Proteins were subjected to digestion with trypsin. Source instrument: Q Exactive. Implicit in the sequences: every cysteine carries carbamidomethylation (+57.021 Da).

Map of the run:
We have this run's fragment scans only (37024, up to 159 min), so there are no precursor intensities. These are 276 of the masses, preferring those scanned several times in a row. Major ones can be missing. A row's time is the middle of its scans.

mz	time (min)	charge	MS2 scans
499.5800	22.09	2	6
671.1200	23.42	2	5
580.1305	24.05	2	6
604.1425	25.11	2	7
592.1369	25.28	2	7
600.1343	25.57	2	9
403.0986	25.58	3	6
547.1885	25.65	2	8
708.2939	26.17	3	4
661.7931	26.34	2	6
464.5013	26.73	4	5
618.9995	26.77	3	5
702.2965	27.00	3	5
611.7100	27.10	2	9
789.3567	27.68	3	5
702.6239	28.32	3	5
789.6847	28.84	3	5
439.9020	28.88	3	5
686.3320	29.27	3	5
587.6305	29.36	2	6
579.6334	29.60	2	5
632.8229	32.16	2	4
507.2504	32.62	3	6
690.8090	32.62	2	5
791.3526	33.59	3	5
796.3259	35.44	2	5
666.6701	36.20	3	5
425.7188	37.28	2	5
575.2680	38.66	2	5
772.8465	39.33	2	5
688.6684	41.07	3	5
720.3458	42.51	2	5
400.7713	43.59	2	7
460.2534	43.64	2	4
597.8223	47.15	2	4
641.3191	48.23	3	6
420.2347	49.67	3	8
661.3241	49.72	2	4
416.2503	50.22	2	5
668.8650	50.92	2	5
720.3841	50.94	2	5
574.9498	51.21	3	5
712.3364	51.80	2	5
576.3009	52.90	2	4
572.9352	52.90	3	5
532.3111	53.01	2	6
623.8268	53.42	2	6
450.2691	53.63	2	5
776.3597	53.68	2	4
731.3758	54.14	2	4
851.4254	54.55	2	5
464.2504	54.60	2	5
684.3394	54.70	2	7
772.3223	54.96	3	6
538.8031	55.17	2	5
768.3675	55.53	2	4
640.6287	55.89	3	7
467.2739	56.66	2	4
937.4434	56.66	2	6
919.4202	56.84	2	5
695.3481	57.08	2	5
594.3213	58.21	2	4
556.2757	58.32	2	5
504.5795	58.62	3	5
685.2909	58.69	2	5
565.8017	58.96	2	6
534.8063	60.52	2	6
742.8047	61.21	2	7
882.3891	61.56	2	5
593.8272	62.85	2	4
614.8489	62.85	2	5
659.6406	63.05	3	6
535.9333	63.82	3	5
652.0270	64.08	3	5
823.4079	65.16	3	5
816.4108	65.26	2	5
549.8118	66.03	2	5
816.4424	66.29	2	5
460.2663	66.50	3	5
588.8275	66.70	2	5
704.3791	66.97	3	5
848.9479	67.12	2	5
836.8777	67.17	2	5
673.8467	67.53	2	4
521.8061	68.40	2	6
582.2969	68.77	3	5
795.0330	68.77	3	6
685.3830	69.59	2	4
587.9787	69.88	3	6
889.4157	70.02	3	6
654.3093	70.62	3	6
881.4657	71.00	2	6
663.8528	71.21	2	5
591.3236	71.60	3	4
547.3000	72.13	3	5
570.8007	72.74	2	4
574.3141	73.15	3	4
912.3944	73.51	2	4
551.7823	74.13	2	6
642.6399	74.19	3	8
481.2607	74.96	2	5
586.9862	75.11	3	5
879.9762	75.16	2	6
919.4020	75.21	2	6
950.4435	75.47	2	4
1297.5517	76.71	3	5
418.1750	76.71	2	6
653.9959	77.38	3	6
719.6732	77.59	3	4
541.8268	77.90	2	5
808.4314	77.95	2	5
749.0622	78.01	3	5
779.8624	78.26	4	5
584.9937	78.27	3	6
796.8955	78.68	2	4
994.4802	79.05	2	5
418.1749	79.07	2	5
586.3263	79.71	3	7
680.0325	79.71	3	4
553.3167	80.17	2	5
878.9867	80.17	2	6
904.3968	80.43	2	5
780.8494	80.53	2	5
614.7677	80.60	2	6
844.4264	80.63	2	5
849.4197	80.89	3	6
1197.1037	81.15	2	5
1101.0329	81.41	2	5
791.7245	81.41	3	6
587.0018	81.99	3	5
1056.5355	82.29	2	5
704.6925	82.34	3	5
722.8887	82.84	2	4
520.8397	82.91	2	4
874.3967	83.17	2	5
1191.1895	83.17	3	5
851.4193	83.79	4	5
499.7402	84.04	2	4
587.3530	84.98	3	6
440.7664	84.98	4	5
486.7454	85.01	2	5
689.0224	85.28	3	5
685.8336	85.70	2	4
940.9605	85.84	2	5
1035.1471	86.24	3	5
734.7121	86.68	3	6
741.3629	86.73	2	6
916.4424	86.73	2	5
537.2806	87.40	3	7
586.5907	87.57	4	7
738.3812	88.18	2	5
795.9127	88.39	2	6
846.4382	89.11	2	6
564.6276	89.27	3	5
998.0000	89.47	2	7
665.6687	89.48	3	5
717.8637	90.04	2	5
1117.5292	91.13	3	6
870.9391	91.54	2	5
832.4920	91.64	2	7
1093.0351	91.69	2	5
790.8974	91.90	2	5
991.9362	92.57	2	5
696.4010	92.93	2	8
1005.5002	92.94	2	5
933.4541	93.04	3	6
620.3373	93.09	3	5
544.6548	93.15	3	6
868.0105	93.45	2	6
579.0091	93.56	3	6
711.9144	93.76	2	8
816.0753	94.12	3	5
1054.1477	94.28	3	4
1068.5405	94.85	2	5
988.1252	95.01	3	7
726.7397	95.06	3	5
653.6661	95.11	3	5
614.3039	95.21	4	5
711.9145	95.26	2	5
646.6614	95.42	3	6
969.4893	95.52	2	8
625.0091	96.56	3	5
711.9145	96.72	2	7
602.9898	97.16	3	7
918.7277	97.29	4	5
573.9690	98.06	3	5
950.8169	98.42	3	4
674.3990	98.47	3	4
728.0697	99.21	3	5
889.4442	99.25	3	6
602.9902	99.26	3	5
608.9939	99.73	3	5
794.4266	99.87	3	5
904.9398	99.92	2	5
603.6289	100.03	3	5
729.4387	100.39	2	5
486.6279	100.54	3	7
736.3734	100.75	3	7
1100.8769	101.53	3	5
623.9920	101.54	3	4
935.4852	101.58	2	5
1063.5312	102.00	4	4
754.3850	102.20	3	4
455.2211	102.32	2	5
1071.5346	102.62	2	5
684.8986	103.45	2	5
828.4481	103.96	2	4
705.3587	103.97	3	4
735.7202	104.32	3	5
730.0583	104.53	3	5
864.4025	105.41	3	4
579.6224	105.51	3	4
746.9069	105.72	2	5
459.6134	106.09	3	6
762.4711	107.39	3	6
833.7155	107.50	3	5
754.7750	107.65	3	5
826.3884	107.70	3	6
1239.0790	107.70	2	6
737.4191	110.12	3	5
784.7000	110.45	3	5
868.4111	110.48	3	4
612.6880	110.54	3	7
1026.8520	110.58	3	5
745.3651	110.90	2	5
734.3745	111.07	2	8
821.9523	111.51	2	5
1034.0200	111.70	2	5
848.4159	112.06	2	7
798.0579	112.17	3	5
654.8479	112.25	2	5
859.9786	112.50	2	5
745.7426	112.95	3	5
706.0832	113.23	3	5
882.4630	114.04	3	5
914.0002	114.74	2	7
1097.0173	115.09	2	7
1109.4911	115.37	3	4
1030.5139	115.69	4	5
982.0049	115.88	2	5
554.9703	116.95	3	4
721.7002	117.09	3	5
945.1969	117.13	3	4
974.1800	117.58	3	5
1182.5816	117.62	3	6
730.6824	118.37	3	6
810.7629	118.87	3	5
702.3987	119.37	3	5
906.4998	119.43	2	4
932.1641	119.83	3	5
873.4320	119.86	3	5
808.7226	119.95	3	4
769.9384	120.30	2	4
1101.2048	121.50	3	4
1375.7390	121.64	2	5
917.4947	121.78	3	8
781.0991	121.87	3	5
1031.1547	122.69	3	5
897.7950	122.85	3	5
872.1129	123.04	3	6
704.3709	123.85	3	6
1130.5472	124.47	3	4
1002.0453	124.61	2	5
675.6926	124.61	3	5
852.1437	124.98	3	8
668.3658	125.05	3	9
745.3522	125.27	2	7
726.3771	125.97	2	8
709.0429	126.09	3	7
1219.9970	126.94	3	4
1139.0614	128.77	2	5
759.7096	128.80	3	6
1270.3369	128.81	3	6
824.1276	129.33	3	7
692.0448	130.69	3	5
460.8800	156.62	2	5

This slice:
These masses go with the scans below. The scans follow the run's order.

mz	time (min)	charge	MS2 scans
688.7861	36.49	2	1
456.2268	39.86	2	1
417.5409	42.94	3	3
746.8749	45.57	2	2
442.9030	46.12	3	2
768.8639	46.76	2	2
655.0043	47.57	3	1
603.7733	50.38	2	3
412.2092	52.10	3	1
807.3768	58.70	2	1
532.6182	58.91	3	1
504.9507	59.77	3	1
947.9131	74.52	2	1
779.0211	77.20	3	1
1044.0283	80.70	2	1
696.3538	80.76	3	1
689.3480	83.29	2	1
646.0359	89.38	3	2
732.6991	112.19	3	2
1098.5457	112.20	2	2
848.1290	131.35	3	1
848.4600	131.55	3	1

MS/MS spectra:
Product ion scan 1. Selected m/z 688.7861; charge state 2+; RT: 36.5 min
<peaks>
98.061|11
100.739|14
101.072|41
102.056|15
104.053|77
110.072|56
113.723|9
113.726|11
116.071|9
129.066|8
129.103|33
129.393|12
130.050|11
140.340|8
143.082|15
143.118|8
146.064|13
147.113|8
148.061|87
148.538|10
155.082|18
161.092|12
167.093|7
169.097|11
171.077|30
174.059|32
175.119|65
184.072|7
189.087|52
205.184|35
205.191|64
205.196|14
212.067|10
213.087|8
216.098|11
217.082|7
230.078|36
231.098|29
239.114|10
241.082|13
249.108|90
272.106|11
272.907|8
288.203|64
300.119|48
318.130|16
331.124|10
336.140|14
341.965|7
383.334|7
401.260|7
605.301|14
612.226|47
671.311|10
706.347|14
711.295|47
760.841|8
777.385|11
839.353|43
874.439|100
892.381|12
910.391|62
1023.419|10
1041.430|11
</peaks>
Possible sequences: {"HTDEEVQAMSTE": "firm"}
Identified fragments:
ion	m/z
Imm-Q	101.072
Imm-E	102.056
Imm-M	104.053
Imm-H	110.072
y1-H2O+	130.050
y1+	148.061
y2-H2O+	231.098
b2+	239.114
y2+	249.108
y3-H2O+	318.130
y3+	336.140
b5+	612.226
b6+	711.295
b7+	839.353
b8-H2O+	892.381
b8+	910.391
b9+	1041.430

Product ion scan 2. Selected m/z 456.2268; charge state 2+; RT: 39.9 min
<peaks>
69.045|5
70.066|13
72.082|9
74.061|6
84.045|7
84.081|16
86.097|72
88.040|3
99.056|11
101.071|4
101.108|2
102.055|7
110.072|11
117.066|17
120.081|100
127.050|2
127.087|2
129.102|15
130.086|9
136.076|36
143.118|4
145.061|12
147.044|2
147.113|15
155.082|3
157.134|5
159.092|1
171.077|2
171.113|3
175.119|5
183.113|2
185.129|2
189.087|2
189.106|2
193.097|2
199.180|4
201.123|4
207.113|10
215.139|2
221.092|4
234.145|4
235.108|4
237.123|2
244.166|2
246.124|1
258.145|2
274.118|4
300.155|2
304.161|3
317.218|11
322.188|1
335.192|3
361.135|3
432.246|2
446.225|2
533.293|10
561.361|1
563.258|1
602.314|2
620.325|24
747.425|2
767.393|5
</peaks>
Possible sequences: {"GSFSTDGIK": "firm"}
Identified fragments:
ion	m/z
Imm-T	74.061
Imm-K-NH3	84.081
Imm-L/I	86.097
Imm-D	88.040
Imm-K	101.108
a2+	117.066
Imm-F	120.081
b2-H2O+	127.050
y1-H2O+	129.102
y1-NH3+	130.086
int. GI-CO	143.118
b2+	145.061
y1+	147.113
int. ST-H2O	171.077
int. GI	171.113
int. ST	189.087
int. SF-CO	207.113
int. SF	235.108
y5-H2O++	258.145
b3-H2O+	274.118
y3+	317.218
int. STDG	361.135
y4+	432.246
y5+	533.293
y6-H2O+	602.314
y6+	620.325
y7+	767.393

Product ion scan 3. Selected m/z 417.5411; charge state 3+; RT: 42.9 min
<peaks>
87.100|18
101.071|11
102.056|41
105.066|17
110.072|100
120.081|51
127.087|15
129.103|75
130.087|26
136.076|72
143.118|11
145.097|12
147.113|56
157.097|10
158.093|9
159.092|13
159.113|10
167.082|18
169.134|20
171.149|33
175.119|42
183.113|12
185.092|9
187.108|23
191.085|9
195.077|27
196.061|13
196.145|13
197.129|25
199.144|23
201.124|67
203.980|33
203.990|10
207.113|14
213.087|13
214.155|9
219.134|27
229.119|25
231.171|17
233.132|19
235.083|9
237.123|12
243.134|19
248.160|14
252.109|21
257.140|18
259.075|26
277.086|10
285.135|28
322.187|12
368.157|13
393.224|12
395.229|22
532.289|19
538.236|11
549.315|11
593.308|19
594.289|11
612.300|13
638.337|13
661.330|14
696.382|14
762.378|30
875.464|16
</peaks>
Possible sequences: {"VEM(+15.99)LTEHFTK": "firm"}
Identified fragments:
ion	m/z
Imm-E	102.056
Imm-H	110.072
Imm-F	120.081
y1-H2O+	129.103
y1-NH3+	130.087
y1+	147.113
a2+	201.124
b2+	229.119
y2+	248.160
int. TEH	368.157
y3+	395.229
y4+	532.289
y5+	661.330
y6+	762.378
y7+	875.464

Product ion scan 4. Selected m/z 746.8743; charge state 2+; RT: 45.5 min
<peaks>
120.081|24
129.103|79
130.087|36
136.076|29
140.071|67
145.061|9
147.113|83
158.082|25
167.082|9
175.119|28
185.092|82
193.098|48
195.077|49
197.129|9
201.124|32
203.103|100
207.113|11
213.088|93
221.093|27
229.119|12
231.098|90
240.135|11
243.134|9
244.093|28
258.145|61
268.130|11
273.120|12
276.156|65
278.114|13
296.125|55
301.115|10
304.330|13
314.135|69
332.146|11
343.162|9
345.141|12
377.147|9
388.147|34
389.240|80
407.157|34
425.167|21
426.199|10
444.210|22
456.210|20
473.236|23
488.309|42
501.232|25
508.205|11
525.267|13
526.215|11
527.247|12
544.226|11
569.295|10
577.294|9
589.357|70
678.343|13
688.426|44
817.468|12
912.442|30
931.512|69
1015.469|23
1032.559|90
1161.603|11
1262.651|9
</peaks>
Possible sequences: {"ETTETNEVTVIEK": "firm"}
Identified fragments:
ion	m/z
y1-H2O+	129.103
y1-NH3+	130.087
y1+	147.113
int. VT	201.124
a2+	203.103
b2-H2O+	213.088
int. EV	229.119
b2+	231.098
int. IE	243.134
int. NE	244.093
y2-H2O+	258.145
y2+	276.156
b3-H2O+	314.135
b3+	332.146
int. NEV	343.162
int. ETN	345.141
y3+	389.240
int. TNEV	444.210
y4+	488.309
b5-H2O+	544.226
y5+	589.357
y6+	688.426
y7+	817.468
y8+	931.512
y9+	1032.559
y10+	1161.603
y11+	1262.651

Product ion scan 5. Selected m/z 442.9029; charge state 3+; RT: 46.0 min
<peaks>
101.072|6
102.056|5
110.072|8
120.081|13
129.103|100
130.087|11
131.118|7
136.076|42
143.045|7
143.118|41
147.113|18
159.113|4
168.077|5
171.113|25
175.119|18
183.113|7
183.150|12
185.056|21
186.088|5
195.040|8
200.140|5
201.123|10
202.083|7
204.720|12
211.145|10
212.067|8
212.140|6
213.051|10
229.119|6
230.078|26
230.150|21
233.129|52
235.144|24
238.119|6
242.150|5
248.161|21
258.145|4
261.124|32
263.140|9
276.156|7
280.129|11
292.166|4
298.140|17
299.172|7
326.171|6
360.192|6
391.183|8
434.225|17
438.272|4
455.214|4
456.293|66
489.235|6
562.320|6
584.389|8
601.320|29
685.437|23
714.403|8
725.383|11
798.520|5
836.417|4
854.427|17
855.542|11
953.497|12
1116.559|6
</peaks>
Possible sequences: {"LPYVEYKGETK": "firm"}
Identified fragments:
ion	m/z
Imm-E	102.056
y1-H2O+	129.103
y1-NH3+	130.087
Imm-Y	136.076
y1+	147.113
a2+	183.150
b2+	211.145
y2-H2O+	230.150
y2+	248.161
int. PYV	360.192
y4+	434.225
int. PYVE	489.235
y5+	562.320
y6+	725.383
y7-H2O+	836.417
y7+	854.427
y8+	953.497
y9+	1116.559

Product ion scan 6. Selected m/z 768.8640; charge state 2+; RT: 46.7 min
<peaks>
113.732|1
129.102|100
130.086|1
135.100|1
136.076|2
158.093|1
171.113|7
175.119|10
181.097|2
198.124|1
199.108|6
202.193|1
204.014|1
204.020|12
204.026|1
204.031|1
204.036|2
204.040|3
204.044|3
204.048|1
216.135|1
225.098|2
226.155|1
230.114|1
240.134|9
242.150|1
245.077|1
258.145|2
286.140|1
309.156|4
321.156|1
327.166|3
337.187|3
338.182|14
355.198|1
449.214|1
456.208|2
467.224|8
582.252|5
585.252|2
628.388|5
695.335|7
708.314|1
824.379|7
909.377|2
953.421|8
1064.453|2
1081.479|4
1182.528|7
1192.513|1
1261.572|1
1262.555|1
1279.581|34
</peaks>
Possible sequences: {"(+42.01)-SKPTQEEIDEYR": "firm"}
Identified fragments:
ion	m/z
Imm-Y	136.076
y1-NH3+	158.093
int. PT-CO	171.113
y1+	175.119
int. PT-H2O	181.097
int. PT	199.108
int. KP	226.155
int. TQ	230.114
b2-H2O+	240.134
int. DE	245.077
b2+	258.145
int. PTQ-H2O	309.156
y2-NH3+	321.156
int. PTQ	327.166
b3-H2O+	337.187
y2+	338.182
b3+	355.198
y3-H2O+	449.214
int. PTQE	456.208
y3+	467.224
y4+	582.252
int. PTQEE	585.252
y5+	695.335
y6+	824.379
y7+	953.421
y8-NH3+	1064.453
y8+	1081.479
y9+	1182.528
y10-H2O+	1261.572
y10-NH3+	1262.555
y10+	1279.581

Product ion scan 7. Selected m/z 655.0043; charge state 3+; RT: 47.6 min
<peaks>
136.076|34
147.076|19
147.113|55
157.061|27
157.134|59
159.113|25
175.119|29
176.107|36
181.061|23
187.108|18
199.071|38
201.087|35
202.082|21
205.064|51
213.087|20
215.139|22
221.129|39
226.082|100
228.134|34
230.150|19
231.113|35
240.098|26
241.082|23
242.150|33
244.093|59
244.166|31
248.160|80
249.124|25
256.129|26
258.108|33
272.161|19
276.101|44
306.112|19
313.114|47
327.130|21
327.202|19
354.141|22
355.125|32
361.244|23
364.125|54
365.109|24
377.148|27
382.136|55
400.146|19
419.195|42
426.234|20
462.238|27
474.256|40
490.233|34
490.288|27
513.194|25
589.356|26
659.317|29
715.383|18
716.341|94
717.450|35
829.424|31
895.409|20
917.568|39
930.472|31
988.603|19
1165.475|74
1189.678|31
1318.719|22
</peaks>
Possible sequences: {"ENSSVQESNASIKVEITK": "firm"}
Identified fragments:
ion	m/z
y1+	147.113
b2-H2O+	226.082
y2-H2O+	230.150
b2+	244.093
y2+	248.160
int. ASI	272.161
b3-H2O+	313.114
y3+	361.244
b4-H2O+	400.146
y4+	490.288
y5+	589.356
y13-NH3++	715.383
y6+	717.450
y8+	917.568
y9+	988.603
y11+	1189.678
y12+	1318.719

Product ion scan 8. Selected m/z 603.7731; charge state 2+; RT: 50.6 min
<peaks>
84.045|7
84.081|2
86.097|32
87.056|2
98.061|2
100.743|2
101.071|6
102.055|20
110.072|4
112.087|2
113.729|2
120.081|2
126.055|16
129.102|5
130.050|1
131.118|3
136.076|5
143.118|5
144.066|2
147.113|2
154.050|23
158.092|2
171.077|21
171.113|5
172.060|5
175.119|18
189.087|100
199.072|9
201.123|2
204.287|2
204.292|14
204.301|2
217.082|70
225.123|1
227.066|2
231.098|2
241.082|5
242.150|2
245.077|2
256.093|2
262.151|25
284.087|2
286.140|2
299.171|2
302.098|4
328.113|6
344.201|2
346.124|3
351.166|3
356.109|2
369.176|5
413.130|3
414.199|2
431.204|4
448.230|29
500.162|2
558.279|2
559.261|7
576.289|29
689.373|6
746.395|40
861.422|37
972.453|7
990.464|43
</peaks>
Possible sequences: {"SEEDGLQWSR": "firm"}
Identified fragments:
ion	m/z
Imm-E-H2O	84.045
Imm-L/I	86.097
Imm-Q	101.071
Imm-E	102.055
Imm-R-NH3	112.087
int. GL-CO	143.118
y1-NH3+	158.092
int. GL	171.113
y1+	175.119
a2+	189.087
b2-H2O+	199.072
b2+	217.082
int. ED-H2O	227.066
int. LQ	242.150
int. ED	245.077
y2+	262.151
int. EDG-H2O	284.087
int. DGL	286.140
int. GLQ	299.171
int. EDG	302.098
b3-H2O+	328.113
b3+	346.124
int. DGLQ	414.199
y3-NH3+	431.204
y3+	448.230
b5-H2O+	500.162
y4-H2O+	558.279
y4-NH3+	559.261
y4+	576.289
y5+	689.373
y6+	746.395
y7+	861.422
y8-H2O+	972.453
y8+	990.464

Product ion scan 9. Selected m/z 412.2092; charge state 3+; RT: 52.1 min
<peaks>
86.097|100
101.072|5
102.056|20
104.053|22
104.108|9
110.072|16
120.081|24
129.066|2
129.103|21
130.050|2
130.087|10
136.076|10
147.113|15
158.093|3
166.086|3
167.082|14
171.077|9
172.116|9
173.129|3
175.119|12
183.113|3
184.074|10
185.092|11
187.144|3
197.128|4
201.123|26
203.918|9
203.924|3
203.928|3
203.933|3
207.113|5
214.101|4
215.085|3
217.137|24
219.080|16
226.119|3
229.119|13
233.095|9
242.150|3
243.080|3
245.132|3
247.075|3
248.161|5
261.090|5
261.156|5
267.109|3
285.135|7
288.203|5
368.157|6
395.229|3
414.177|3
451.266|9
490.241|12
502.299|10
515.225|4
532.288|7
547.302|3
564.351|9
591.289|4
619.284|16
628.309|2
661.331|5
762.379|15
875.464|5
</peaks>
Compared with scan 3, the neutral mass is about 16.00 Da lighter. The peaks in common include that scan's b2+, y1+, y2+, y3+, y4+, y5+, y6+ and y7+.
Possible sequences: {"VEMLTEHFTK": "firm"}
Identified fragments:
ion	m/z
Imm-L/I	86.097
Imm-E	102.056
Imm-M	104.053
Imm-H	110.072
Imm-F	120.081
y1-H2O+	129.103
y1-NH3+	130.087
y1+	147.113
a2+	201.123
int. ML-CO	217.137
b2+	229.119
int. EM-CO	233.095
int. EM-H2O	243.080
int. ML	245.132
y2+	248.161
int. EM	261.090
int. EH	267.109
int. HF	285.135
int. TEH	368.157
y3+	395.229
int. EHF	414.177
int. TEHF	515.225
y4+	532.288
y5+	661.331
y6+	762.379
y7+	875.464

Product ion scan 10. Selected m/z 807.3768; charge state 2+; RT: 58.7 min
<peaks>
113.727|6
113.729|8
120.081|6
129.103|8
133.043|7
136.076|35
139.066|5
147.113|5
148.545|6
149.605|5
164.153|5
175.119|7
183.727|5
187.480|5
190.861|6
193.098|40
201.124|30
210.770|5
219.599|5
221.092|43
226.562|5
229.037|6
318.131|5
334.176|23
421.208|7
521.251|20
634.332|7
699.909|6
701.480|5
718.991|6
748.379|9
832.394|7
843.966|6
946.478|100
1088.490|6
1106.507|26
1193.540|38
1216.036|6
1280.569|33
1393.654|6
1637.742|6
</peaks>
Possible sequences: {"GYLSSCPTNLGTGMR": "firm"}
Identified fragments:
ion	m/z
Imm-C(cam)	133.043
Imm-Y	136.076
y1+	175.119
a2+	193.098
int. LS	201.124
b2+	221.092
b3+	334.176
b4+	421.208
y5+	521.251
y6+	634.332
y7+	748.379
y8-NH3+	832.394
y9+	946.478
y10-H2O+	1088.490
y10+	1106.507
y11+	1193.540
y12+	1280.569
y13+	1393.654

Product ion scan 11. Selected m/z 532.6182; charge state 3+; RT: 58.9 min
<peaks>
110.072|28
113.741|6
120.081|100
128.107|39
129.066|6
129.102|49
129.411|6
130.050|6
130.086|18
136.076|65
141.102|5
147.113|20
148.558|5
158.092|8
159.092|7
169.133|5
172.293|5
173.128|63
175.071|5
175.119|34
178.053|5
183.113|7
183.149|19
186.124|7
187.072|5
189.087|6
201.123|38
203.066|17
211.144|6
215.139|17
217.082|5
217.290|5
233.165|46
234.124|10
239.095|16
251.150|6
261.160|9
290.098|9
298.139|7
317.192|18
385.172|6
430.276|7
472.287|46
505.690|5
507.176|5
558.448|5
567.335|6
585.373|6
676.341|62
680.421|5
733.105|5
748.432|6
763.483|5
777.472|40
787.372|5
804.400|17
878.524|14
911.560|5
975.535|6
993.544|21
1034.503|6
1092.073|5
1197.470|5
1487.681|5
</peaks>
Possible sequences: {"VTSDSLDTPLHIAAR": "firm"}
Identified fragments:
ion	m/z
Imm-H	110.072
y1-NH3+	158.092
a2+	173.128
y1+	175.119
b2-H2O+	183.113
b2+	201.123
int. SDS	290.098
y3+	317.192
b4-H2O+	385.172
y4+	430.276
y5+	567.335
y6+	680.421
y7+	777.472
y8+	878.524
y9-H2O+	975.535
y9+	993.544

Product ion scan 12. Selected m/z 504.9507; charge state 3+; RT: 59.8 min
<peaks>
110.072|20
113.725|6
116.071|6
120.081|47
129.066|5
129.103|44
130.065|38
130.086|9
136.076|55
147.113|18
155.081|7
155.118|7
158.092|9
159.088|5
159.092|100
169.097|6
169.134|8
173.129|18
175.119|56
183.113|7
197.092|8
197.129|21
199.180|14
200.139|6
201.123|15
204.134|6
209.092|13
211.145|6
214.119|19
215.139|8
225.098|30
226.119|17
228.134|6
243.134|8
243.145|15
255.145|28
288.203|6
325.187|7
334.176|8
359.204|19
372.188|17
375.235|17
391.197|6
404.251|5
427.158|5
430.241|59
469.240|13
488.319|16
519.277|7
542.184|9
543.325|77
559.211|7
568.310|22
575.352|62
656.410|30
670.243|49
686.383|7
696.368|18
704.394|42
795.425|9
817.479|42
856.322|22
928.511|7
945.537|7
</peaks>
Possible sequences: {"NKEPVQLESLSIR": "firm"}
Identified fragments:
ion	m/z
y1-NH3+	158.092
y1+	175.119
b2-NH3+	226.119
b2+	243.145
y2+	288.203
int. PVQ	325.187
b3+	372.188
y3+	375.235
b4+	469.240
y4+	488.319
b5+	568.310
y5+	575.352
y6-H2O+	686.383
b6+	696.368
y6+	704.394
y7+	817.479
y8-NH3+	928.511
y8+	945.537

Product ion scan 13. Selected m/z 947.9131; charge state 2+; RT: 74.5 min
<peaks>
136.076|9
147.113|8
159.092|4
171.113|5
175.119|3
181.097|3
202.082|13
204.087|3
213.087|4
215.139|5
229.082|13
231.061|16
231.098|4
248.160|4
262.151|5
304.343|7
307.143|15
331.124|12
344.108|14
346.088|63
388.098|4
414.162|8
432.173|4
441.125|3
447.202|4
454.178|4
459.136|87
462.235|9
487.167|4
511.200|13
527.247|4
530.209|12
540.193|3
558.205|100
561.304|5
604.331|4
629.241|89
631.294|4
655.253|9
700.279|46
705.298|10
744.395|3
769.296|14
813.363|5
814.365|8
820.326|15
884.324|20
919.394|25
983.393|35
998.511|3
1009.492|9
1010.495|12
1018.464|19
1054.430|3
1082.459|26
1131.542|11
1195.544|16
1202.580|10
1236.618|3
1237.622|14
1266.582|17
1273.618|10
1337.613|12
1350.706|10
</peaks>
Possible sequences: {"(+42.01)-ADDDVAALVVDNGSGM(+15.99)CK": "firm"}
Identified fragments:
ion	m/z
y1+	147.113
int. VA	171.113
b2+	229.082
int. DD	231.061
y2+	307.143
b3+	344.108
int. DDD	346.088
b4-H2O+	441.125
y4-CH4SO+	447.202
y3+	454.178
b4+	459.136
y4+	511.200
a5+	530.209
b5-H2O+	540.193
b5+	558.205
b6+	629.241
y6+	655.253
b7+	700.279
y7-CH4SO+	705.298
y7+	769.296
b8+	813.363
y8-CH4SO+	820.326
y8+	884.324
y9-CH4SO+	919.394
y9+	983.393
y10-CH4SO+	1018.464
y10+	1082.459
y11-CH4SO+	1131.542
y11+	1195.544
y12-CH4SO+	1202.580
y12+	1266.582
y13-CH4SO+	1273.618
y13+	1337.613
Probably co-isolated: NSETLLNINYQNELTK [z=2] - b2+ 202.082, y2+ 248.160, b3+ 331.124, b4+ 432.173, y5+ 604.331, y8+ 1009.492, y10+ 1236.618

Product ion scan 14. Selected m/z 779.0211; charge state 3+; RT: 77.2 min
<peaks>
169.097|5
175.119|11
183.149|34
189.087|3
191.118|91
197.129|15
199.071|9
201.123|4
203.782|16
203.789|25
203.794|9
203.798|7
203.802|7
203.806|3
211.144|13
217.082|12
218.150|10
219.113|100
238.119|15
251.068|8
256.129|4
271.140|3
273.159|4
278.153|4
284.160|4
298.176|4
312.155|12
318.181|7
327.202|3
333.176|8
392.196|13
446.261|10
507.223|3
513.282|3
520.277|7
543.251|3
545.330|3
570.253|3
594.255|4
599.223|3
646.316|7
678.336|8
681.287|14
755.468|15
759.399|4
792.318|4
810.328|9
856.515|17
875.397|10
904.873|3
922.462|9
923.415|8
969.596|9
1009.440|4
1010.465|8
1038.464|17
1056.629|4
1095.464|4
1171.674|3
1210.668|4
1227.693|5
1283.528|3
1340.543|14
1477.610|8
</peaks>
Possible sequences: {"AFVPISGWHGDNMLESSDNMK": "firm"}
Identified fragments:
ion	m/z
int. PI-CO	183.149
int. ES-CO	189.087
a2+	191.118
int. VP	197.129
int. ES-H2O	199.071
int. IS	201.123
int. PI	211.144
int. ES	217.082
b2+	219.113
y2+	278.153
int. PIS	298.176
b3+	318.181
y3+	392.196
y4+	507.223
y5+	594.255
int. PISGWH	678.336
y6+	681.287
y7-H2O+	792.318
y7+	810.328
y8+	923.415
y18++	1009.440
y11+	1283.528
y12+	1340.543
y13+	1477.610

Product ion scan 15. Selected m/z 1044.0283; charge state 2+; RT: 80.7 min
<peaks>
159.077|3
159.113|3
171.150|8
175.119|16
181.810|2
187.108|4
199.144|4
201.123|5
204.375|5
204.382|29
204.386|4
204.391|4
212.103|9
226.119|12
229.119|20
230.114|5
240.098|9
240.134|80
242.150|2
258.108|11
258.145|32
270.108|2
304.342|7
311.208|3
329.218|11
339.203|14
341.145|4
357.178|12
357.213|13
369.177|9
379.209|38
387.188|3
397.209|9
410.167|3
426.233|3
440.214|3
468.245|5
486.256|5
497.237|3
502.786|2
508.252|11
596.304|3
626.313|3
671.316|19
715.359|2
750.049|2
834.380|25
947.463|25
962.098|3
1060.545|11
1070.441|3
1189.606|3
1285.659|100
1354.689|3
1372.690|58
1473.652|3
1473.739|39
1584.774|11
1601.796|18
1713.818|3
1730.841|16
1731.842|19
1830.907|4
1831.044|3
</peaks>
Possible sequences: {"ASVVEQTSPQILYYEGFR": "firm"}
Identified fragments:
ion	m/z
b2+	159.077
int. SV-CO	159.113
int. VV-CO	171.150
y1+	175.119
int. SV	187.108
int. VV	199.144
int. VE-CO	201.123
int. QT-H2O	212.103
int. PQ	226.119
int. VE	229.119
int. QT	230.114
int. EQ-H2O	240.098
b3-H2O+	240.134
int. QI	242.150
int. EQ	258.108
b3+	258.145
a4+	329.218
b4-H2O+	339.203
int. VEQ	357.178
b4+	357.213
y3+	379.209
int. SPQI	426.233
b5-H2O+	468.245
b5+	486.256
y4+	508.252
b6-H2O+	596.304
y5+	671.316
b7+	715.359
y6+	834.380
y7+	947.463
y8+	1060.545
y10+	1285.659
y11-H2O+	1354.689
y11+	1372.690
y12+	1473.739
y13-NH3+	1584.774
y13+	1601.796
y14-NH3+	1713.818
y14+	1730.841
y14+ 13C	1731.842

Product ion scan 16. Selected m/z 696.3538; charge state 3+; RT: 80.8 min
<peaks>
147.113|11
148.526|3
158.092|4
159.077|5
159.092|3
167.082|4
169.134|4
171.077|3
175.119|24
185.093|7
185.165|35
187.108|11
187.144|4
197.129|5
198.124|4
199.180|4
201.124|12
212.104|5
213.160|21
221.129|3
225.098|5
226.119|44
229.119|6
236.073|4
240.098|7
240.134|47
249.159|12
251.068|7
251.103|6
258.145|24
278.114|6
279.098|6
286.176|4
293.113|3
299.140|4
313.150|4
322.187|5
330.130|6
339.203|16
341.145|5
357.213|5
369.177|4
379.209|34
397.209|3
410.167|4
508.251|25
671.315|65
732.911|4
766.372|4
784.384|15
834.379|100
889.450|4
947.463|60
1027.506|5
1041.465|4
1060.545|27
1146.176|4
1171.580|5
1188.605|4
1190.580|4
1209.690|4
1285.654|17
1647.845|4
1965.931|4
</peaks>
The same neutral mass as scan 15, in a different charge state and at about the same time. The peaks in common include scan 15's y1+, y3+, y4+, y5+, y6+, y7+, y8+ and y10+.
Possible sequences: {"ASVVEQTSPQILYYEGFR": "firm"}
Identified fragments:
ion	m/z
y1-NH3+	158.092
b2+	159.077
int. SP-H2O	167.082
y1+	175.119
int. SP	185.093
int. SV	187.108
int. PQ-CO	198.124
int. VE-CO	201.124
int. PQ	226.119
int. VE	229.119
b3-H2O+	240.134
b3+	258.145
int. SVV	286.176
int. YE	293.113
int. SPQ	313.150
y2+	322.187
b4-H2O+	339.203
b4+	357.213
y3+	379.209
y4+	508.251
y5+	671.315
b8-H2O+	784.384
y6+	834.379
y7+	947.463
b10+	1027.506
y8+	1060.545
y9-NH3+	1171.580
y9+	1188.605
y10+	1285.654

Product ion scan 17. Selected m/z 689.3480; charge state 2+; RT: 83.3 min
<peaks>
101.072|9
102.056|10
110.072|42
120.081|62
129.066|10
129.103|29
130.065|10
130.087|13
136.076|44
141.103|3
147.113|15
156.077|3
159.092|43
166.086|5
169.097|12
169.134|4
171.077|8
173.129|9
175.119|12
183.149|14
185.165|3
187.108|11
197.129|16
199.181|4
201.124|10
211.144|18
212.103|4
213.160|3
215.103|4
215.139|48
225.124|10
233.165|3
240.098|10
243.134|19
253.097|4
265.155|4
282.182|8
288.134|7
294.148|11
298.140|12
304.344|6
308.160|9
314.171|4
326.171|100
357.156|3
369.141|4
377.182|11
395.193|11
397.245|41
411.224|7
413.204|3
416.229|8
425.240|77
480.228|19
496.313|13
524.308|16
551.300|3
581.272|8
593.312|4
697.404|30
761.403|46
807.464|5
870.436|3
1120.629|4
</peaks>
Possible sequences: {"ELTSWPAIWM(+15.99)K": "firm"}
Identified fragments:
ion	m/z
a1+	102.056
y1-H2O+	129.103
y1-NH3+	130.087
y1+	147.113
Imm-W	159.092
a2+	215.139
b2-H2O+	225.124
b2+	243.134
int. PAI	282.182
y2+	294.148
b3-H2O+	326.171
b4-H2O+	413.204
y3-CH4SO+	416.229
y3+	480.228
y4+	593.312
y6-CH4SO+	697.404
y6+	761.403

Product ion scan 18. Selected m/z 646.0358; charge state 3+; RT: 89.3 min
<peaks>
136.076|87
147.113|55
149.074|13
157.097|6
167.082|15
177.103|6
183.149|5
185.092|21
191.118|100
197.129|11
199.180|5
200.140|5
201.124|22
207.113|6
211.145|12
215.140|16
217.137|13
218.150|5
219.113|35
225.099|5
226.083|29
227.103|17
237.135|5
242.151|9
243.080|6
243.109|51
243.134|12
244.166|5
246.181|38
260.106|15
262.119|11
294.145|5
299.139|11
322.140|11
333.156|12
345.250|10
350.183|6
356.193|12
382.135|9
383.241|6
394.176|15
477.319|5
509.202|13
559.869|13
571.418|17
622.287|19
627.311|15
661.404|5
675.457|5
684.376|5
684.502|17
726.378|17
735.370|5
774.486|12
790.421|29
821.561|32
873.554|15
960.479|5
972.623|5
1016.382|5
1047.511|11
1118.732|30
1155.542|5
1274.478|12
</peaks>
Possible sequences: {"AFNQLEDPSIHLLLVVK": "firm"}
Identified fragments:
ion	m/z
y1+	147.113
a2+	191.118
b2+	219.113
y2+	246.181
b3+	333.156
y3+	345.250
int. NQL	356.193
int. IHLL	477.319
y10++	559.869
y5+	571.418
int. PSIHLL	661.404
y6+	684.502
y7+	821.561
y10+	1118.732

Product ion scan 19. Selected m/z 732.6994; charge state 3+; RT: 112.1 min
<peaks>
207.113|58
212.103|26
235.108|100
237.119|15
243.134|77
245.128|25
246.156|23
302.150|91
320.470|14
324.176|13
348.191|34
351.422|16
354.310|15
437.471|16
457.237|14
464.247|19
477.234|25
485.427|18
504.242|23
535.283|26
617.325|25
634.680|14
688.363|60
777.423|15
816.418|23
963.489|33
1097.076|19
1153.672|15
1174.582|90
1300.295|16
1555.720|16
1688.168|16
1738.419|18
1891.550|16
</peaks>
Possible sequences: {"SFLELPFGMPNFQAIEEAR": "firm"}
Identified fragments:
ion	m/z
a2+	207.113
int. PN	212.103
b2+	235.108
int. LE	243.134
int. PF	245.128
y2+	246.156
int. PFG	302.150
b3+	348.191
b4+	477.234
y4+	504.242
y5+	617.325
y6+	688.363
y7+	816.418
y8+	963.489
y10+	1174.582

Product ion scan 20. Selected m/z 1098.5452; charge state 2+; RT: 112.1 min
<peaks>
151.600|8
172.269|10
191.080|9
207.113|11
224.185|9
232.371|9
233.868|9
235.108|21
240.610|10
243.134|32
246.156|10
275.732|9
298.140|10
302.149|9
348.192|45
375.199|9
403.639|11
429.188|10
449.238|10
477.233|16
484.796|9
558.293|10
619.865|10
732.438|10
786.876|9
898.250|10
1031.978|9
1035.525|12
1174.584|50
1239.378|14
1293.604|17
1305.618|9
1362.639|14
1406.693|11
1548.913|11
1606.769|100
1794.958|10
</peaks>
The same neutral mass as scan 19, in a different charge state and at about the same time. Shared peaks include that scan's b2+, b3+, b4+, y2+ and y10+.
Possible sequences: {"SFLELPFGMPNFQAIEEAR": "firm"}
Identified fragments:
ion	m/z
a2+	207.113
b2+	235.108
int. LE	243.134
y2+	246.156
int. PFG	302.149
b3+	348.192
y3+	375.199
a4+	449.238
b4+	477.233
y10+	1174.584
y11+	1305.618
y12+	1362.639
y14+	1606.769

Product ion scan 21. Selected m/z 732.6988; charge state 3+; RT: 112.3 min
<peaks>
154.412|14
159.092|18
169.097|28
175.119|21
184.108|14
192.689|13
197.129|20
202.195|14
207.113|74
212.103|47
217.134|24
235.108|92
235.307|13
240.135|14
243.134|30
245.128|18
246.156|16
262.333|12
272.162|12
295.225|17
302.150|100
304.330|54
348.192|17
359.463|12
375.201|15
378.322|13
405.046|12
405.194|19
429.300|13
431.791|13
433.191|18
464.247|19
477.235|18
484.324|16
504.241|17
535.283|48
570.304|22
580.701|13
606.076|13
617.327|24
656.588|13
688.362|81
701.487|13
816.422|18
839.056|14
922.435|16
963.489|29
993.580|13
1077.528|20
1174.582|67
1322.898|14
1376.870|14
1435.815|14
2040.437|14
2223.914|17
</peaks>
Same neutral mass as scan 20, at another charge and at about the same time. The peaks in common include scan 20's b2+, b3+, b4+, y2+, y3+ and y10+.
Possible sequences: {"SFLELPFGMPNFQAIEEAR": "firm"}
Identified fragments:
ion	m/z
y1+	175.119
a2+	207.113
b2+	235.108
y2+	246.156
int. PFG	302.150
b3+	348.192
y3+	375.201
int. PFGM	433.191
b4+	477.235
y4+	504.241
y5+	617.327
y6+	688.362
y7+	816.422
y8+	963.489
y9+	1077.528
y10+	1174.582

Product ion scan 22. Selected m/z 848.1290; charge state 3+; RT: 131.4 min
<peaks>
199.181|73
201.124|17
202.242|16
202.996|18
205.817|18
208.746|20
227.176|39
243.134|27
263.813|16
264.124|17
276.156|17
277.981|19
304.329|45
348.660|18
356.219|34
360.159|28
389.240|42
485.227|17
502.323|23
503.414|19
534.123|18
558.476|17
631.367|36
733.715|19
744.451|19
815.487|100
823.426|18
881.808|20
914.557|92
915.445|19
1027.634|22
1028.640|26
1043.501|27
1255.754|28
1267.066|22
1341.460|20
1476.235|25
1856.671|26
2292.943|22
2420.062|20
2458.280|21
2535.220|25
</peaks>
Possible sequences: {"IIANSDATEQLMDLLVALELLEK": "firm"}
Identified fragments:
ion	m/z
a2+	199.181
b2+	227.176
int. LE	243.134
y2+	276.156
int. LEL	356.219
int. LMD	360.159
y3+	389.240
y4+	502.323
y5+	631.367
y6+	744.451
y7+	815.487
y8+	914.557
b9+	915.445
y9+	1027.634
y9+ 13C	1028.640
b10+	1043.501
y11+	1255.754

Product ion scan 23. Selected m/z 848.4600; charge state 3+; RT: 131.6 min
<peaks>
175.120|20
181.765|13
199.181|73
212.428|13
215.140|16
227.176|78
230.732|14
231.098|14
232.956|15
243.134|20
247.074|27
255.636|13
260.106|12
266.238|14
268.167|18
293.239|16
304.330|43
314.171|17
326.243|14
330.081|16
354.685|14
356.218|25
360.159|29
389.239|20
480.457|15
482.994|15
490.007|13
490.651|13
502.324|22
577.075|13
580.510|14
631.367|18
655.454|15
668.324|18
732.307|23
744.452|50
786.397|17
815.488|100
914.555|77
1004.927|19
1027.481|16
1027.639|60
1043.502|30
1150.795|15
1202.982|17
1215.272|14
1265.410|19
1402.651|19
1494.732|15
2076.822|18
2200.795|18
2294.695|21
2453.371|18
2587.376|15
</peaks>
Possible sequences: {"IIANSDATEQLMDLLVALELLEK picked at isotope +1": "firm"}
Identified fragments:
ion	m/z
a2+	199.181
int. LE-CO	215.140
b2+	227.176
int. TE	231.098
int. LE	243.134
int. MD	247.074
int. ALE	314.171
int. LLV	326.243
int. LEL	356.218
int. LMD	360.159
y3+	389.239
y4+	502.324
y5+	631.367
b7-NH3+	668.324
y6+	744.452
b8+	786.397
y7+	815.488
y8+	914.555
y9+	1027.639
b10+	1043.502
b13+	1402.651

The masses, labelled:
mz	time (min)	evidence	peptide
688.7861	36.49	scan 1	HTDEEVQAMSTE
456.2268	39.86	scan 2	GSFSTDGIK
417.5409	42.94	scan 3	VEM(+15.99)LTEHFTK
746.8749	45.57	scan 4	ETTETNEVTVIEK
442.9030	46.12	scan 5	LPYVEYKGETK
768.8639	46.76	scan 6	(+42.01)-SKPTQEEIDEYR
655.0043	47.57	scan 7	ENSSVQESNASIKVEITK
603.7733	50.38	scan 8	SEEDGLQWSR
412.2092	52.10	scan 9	VEMLTEHFTK
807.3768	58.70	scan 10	GYLSSCPTNLGTGMR
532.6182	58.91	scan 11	VTSDSLDTPLHIAAR
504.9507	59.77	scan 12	NKEPVQLESLSIR
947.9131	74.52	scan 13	(+42.01)-ADDDVAALVVDNGSGM(+15.99)CK
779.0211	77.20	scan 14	AFVPISGWHGDNMLESSDNMK
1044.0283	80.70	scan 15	ASVVEQTSPQILYYEGFR
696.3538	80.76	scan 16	ASVVEQTSPQILYYEGFR
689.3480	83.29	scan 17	ELTSWPAIWM(+15.99)K
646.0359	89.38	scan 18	AFNQLEDPSIHLLLVVK
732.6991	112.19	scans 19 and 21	SFLELPFGMPNFQAIEEAR
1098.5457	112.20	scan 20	SFLELPFGMPNFQAIEEAR
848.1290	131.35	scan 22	IIANSDATEQLMDLLVALELLEK
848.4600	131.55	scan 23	IIANSDATEQLMDLLVALELLEK picked at isotope +1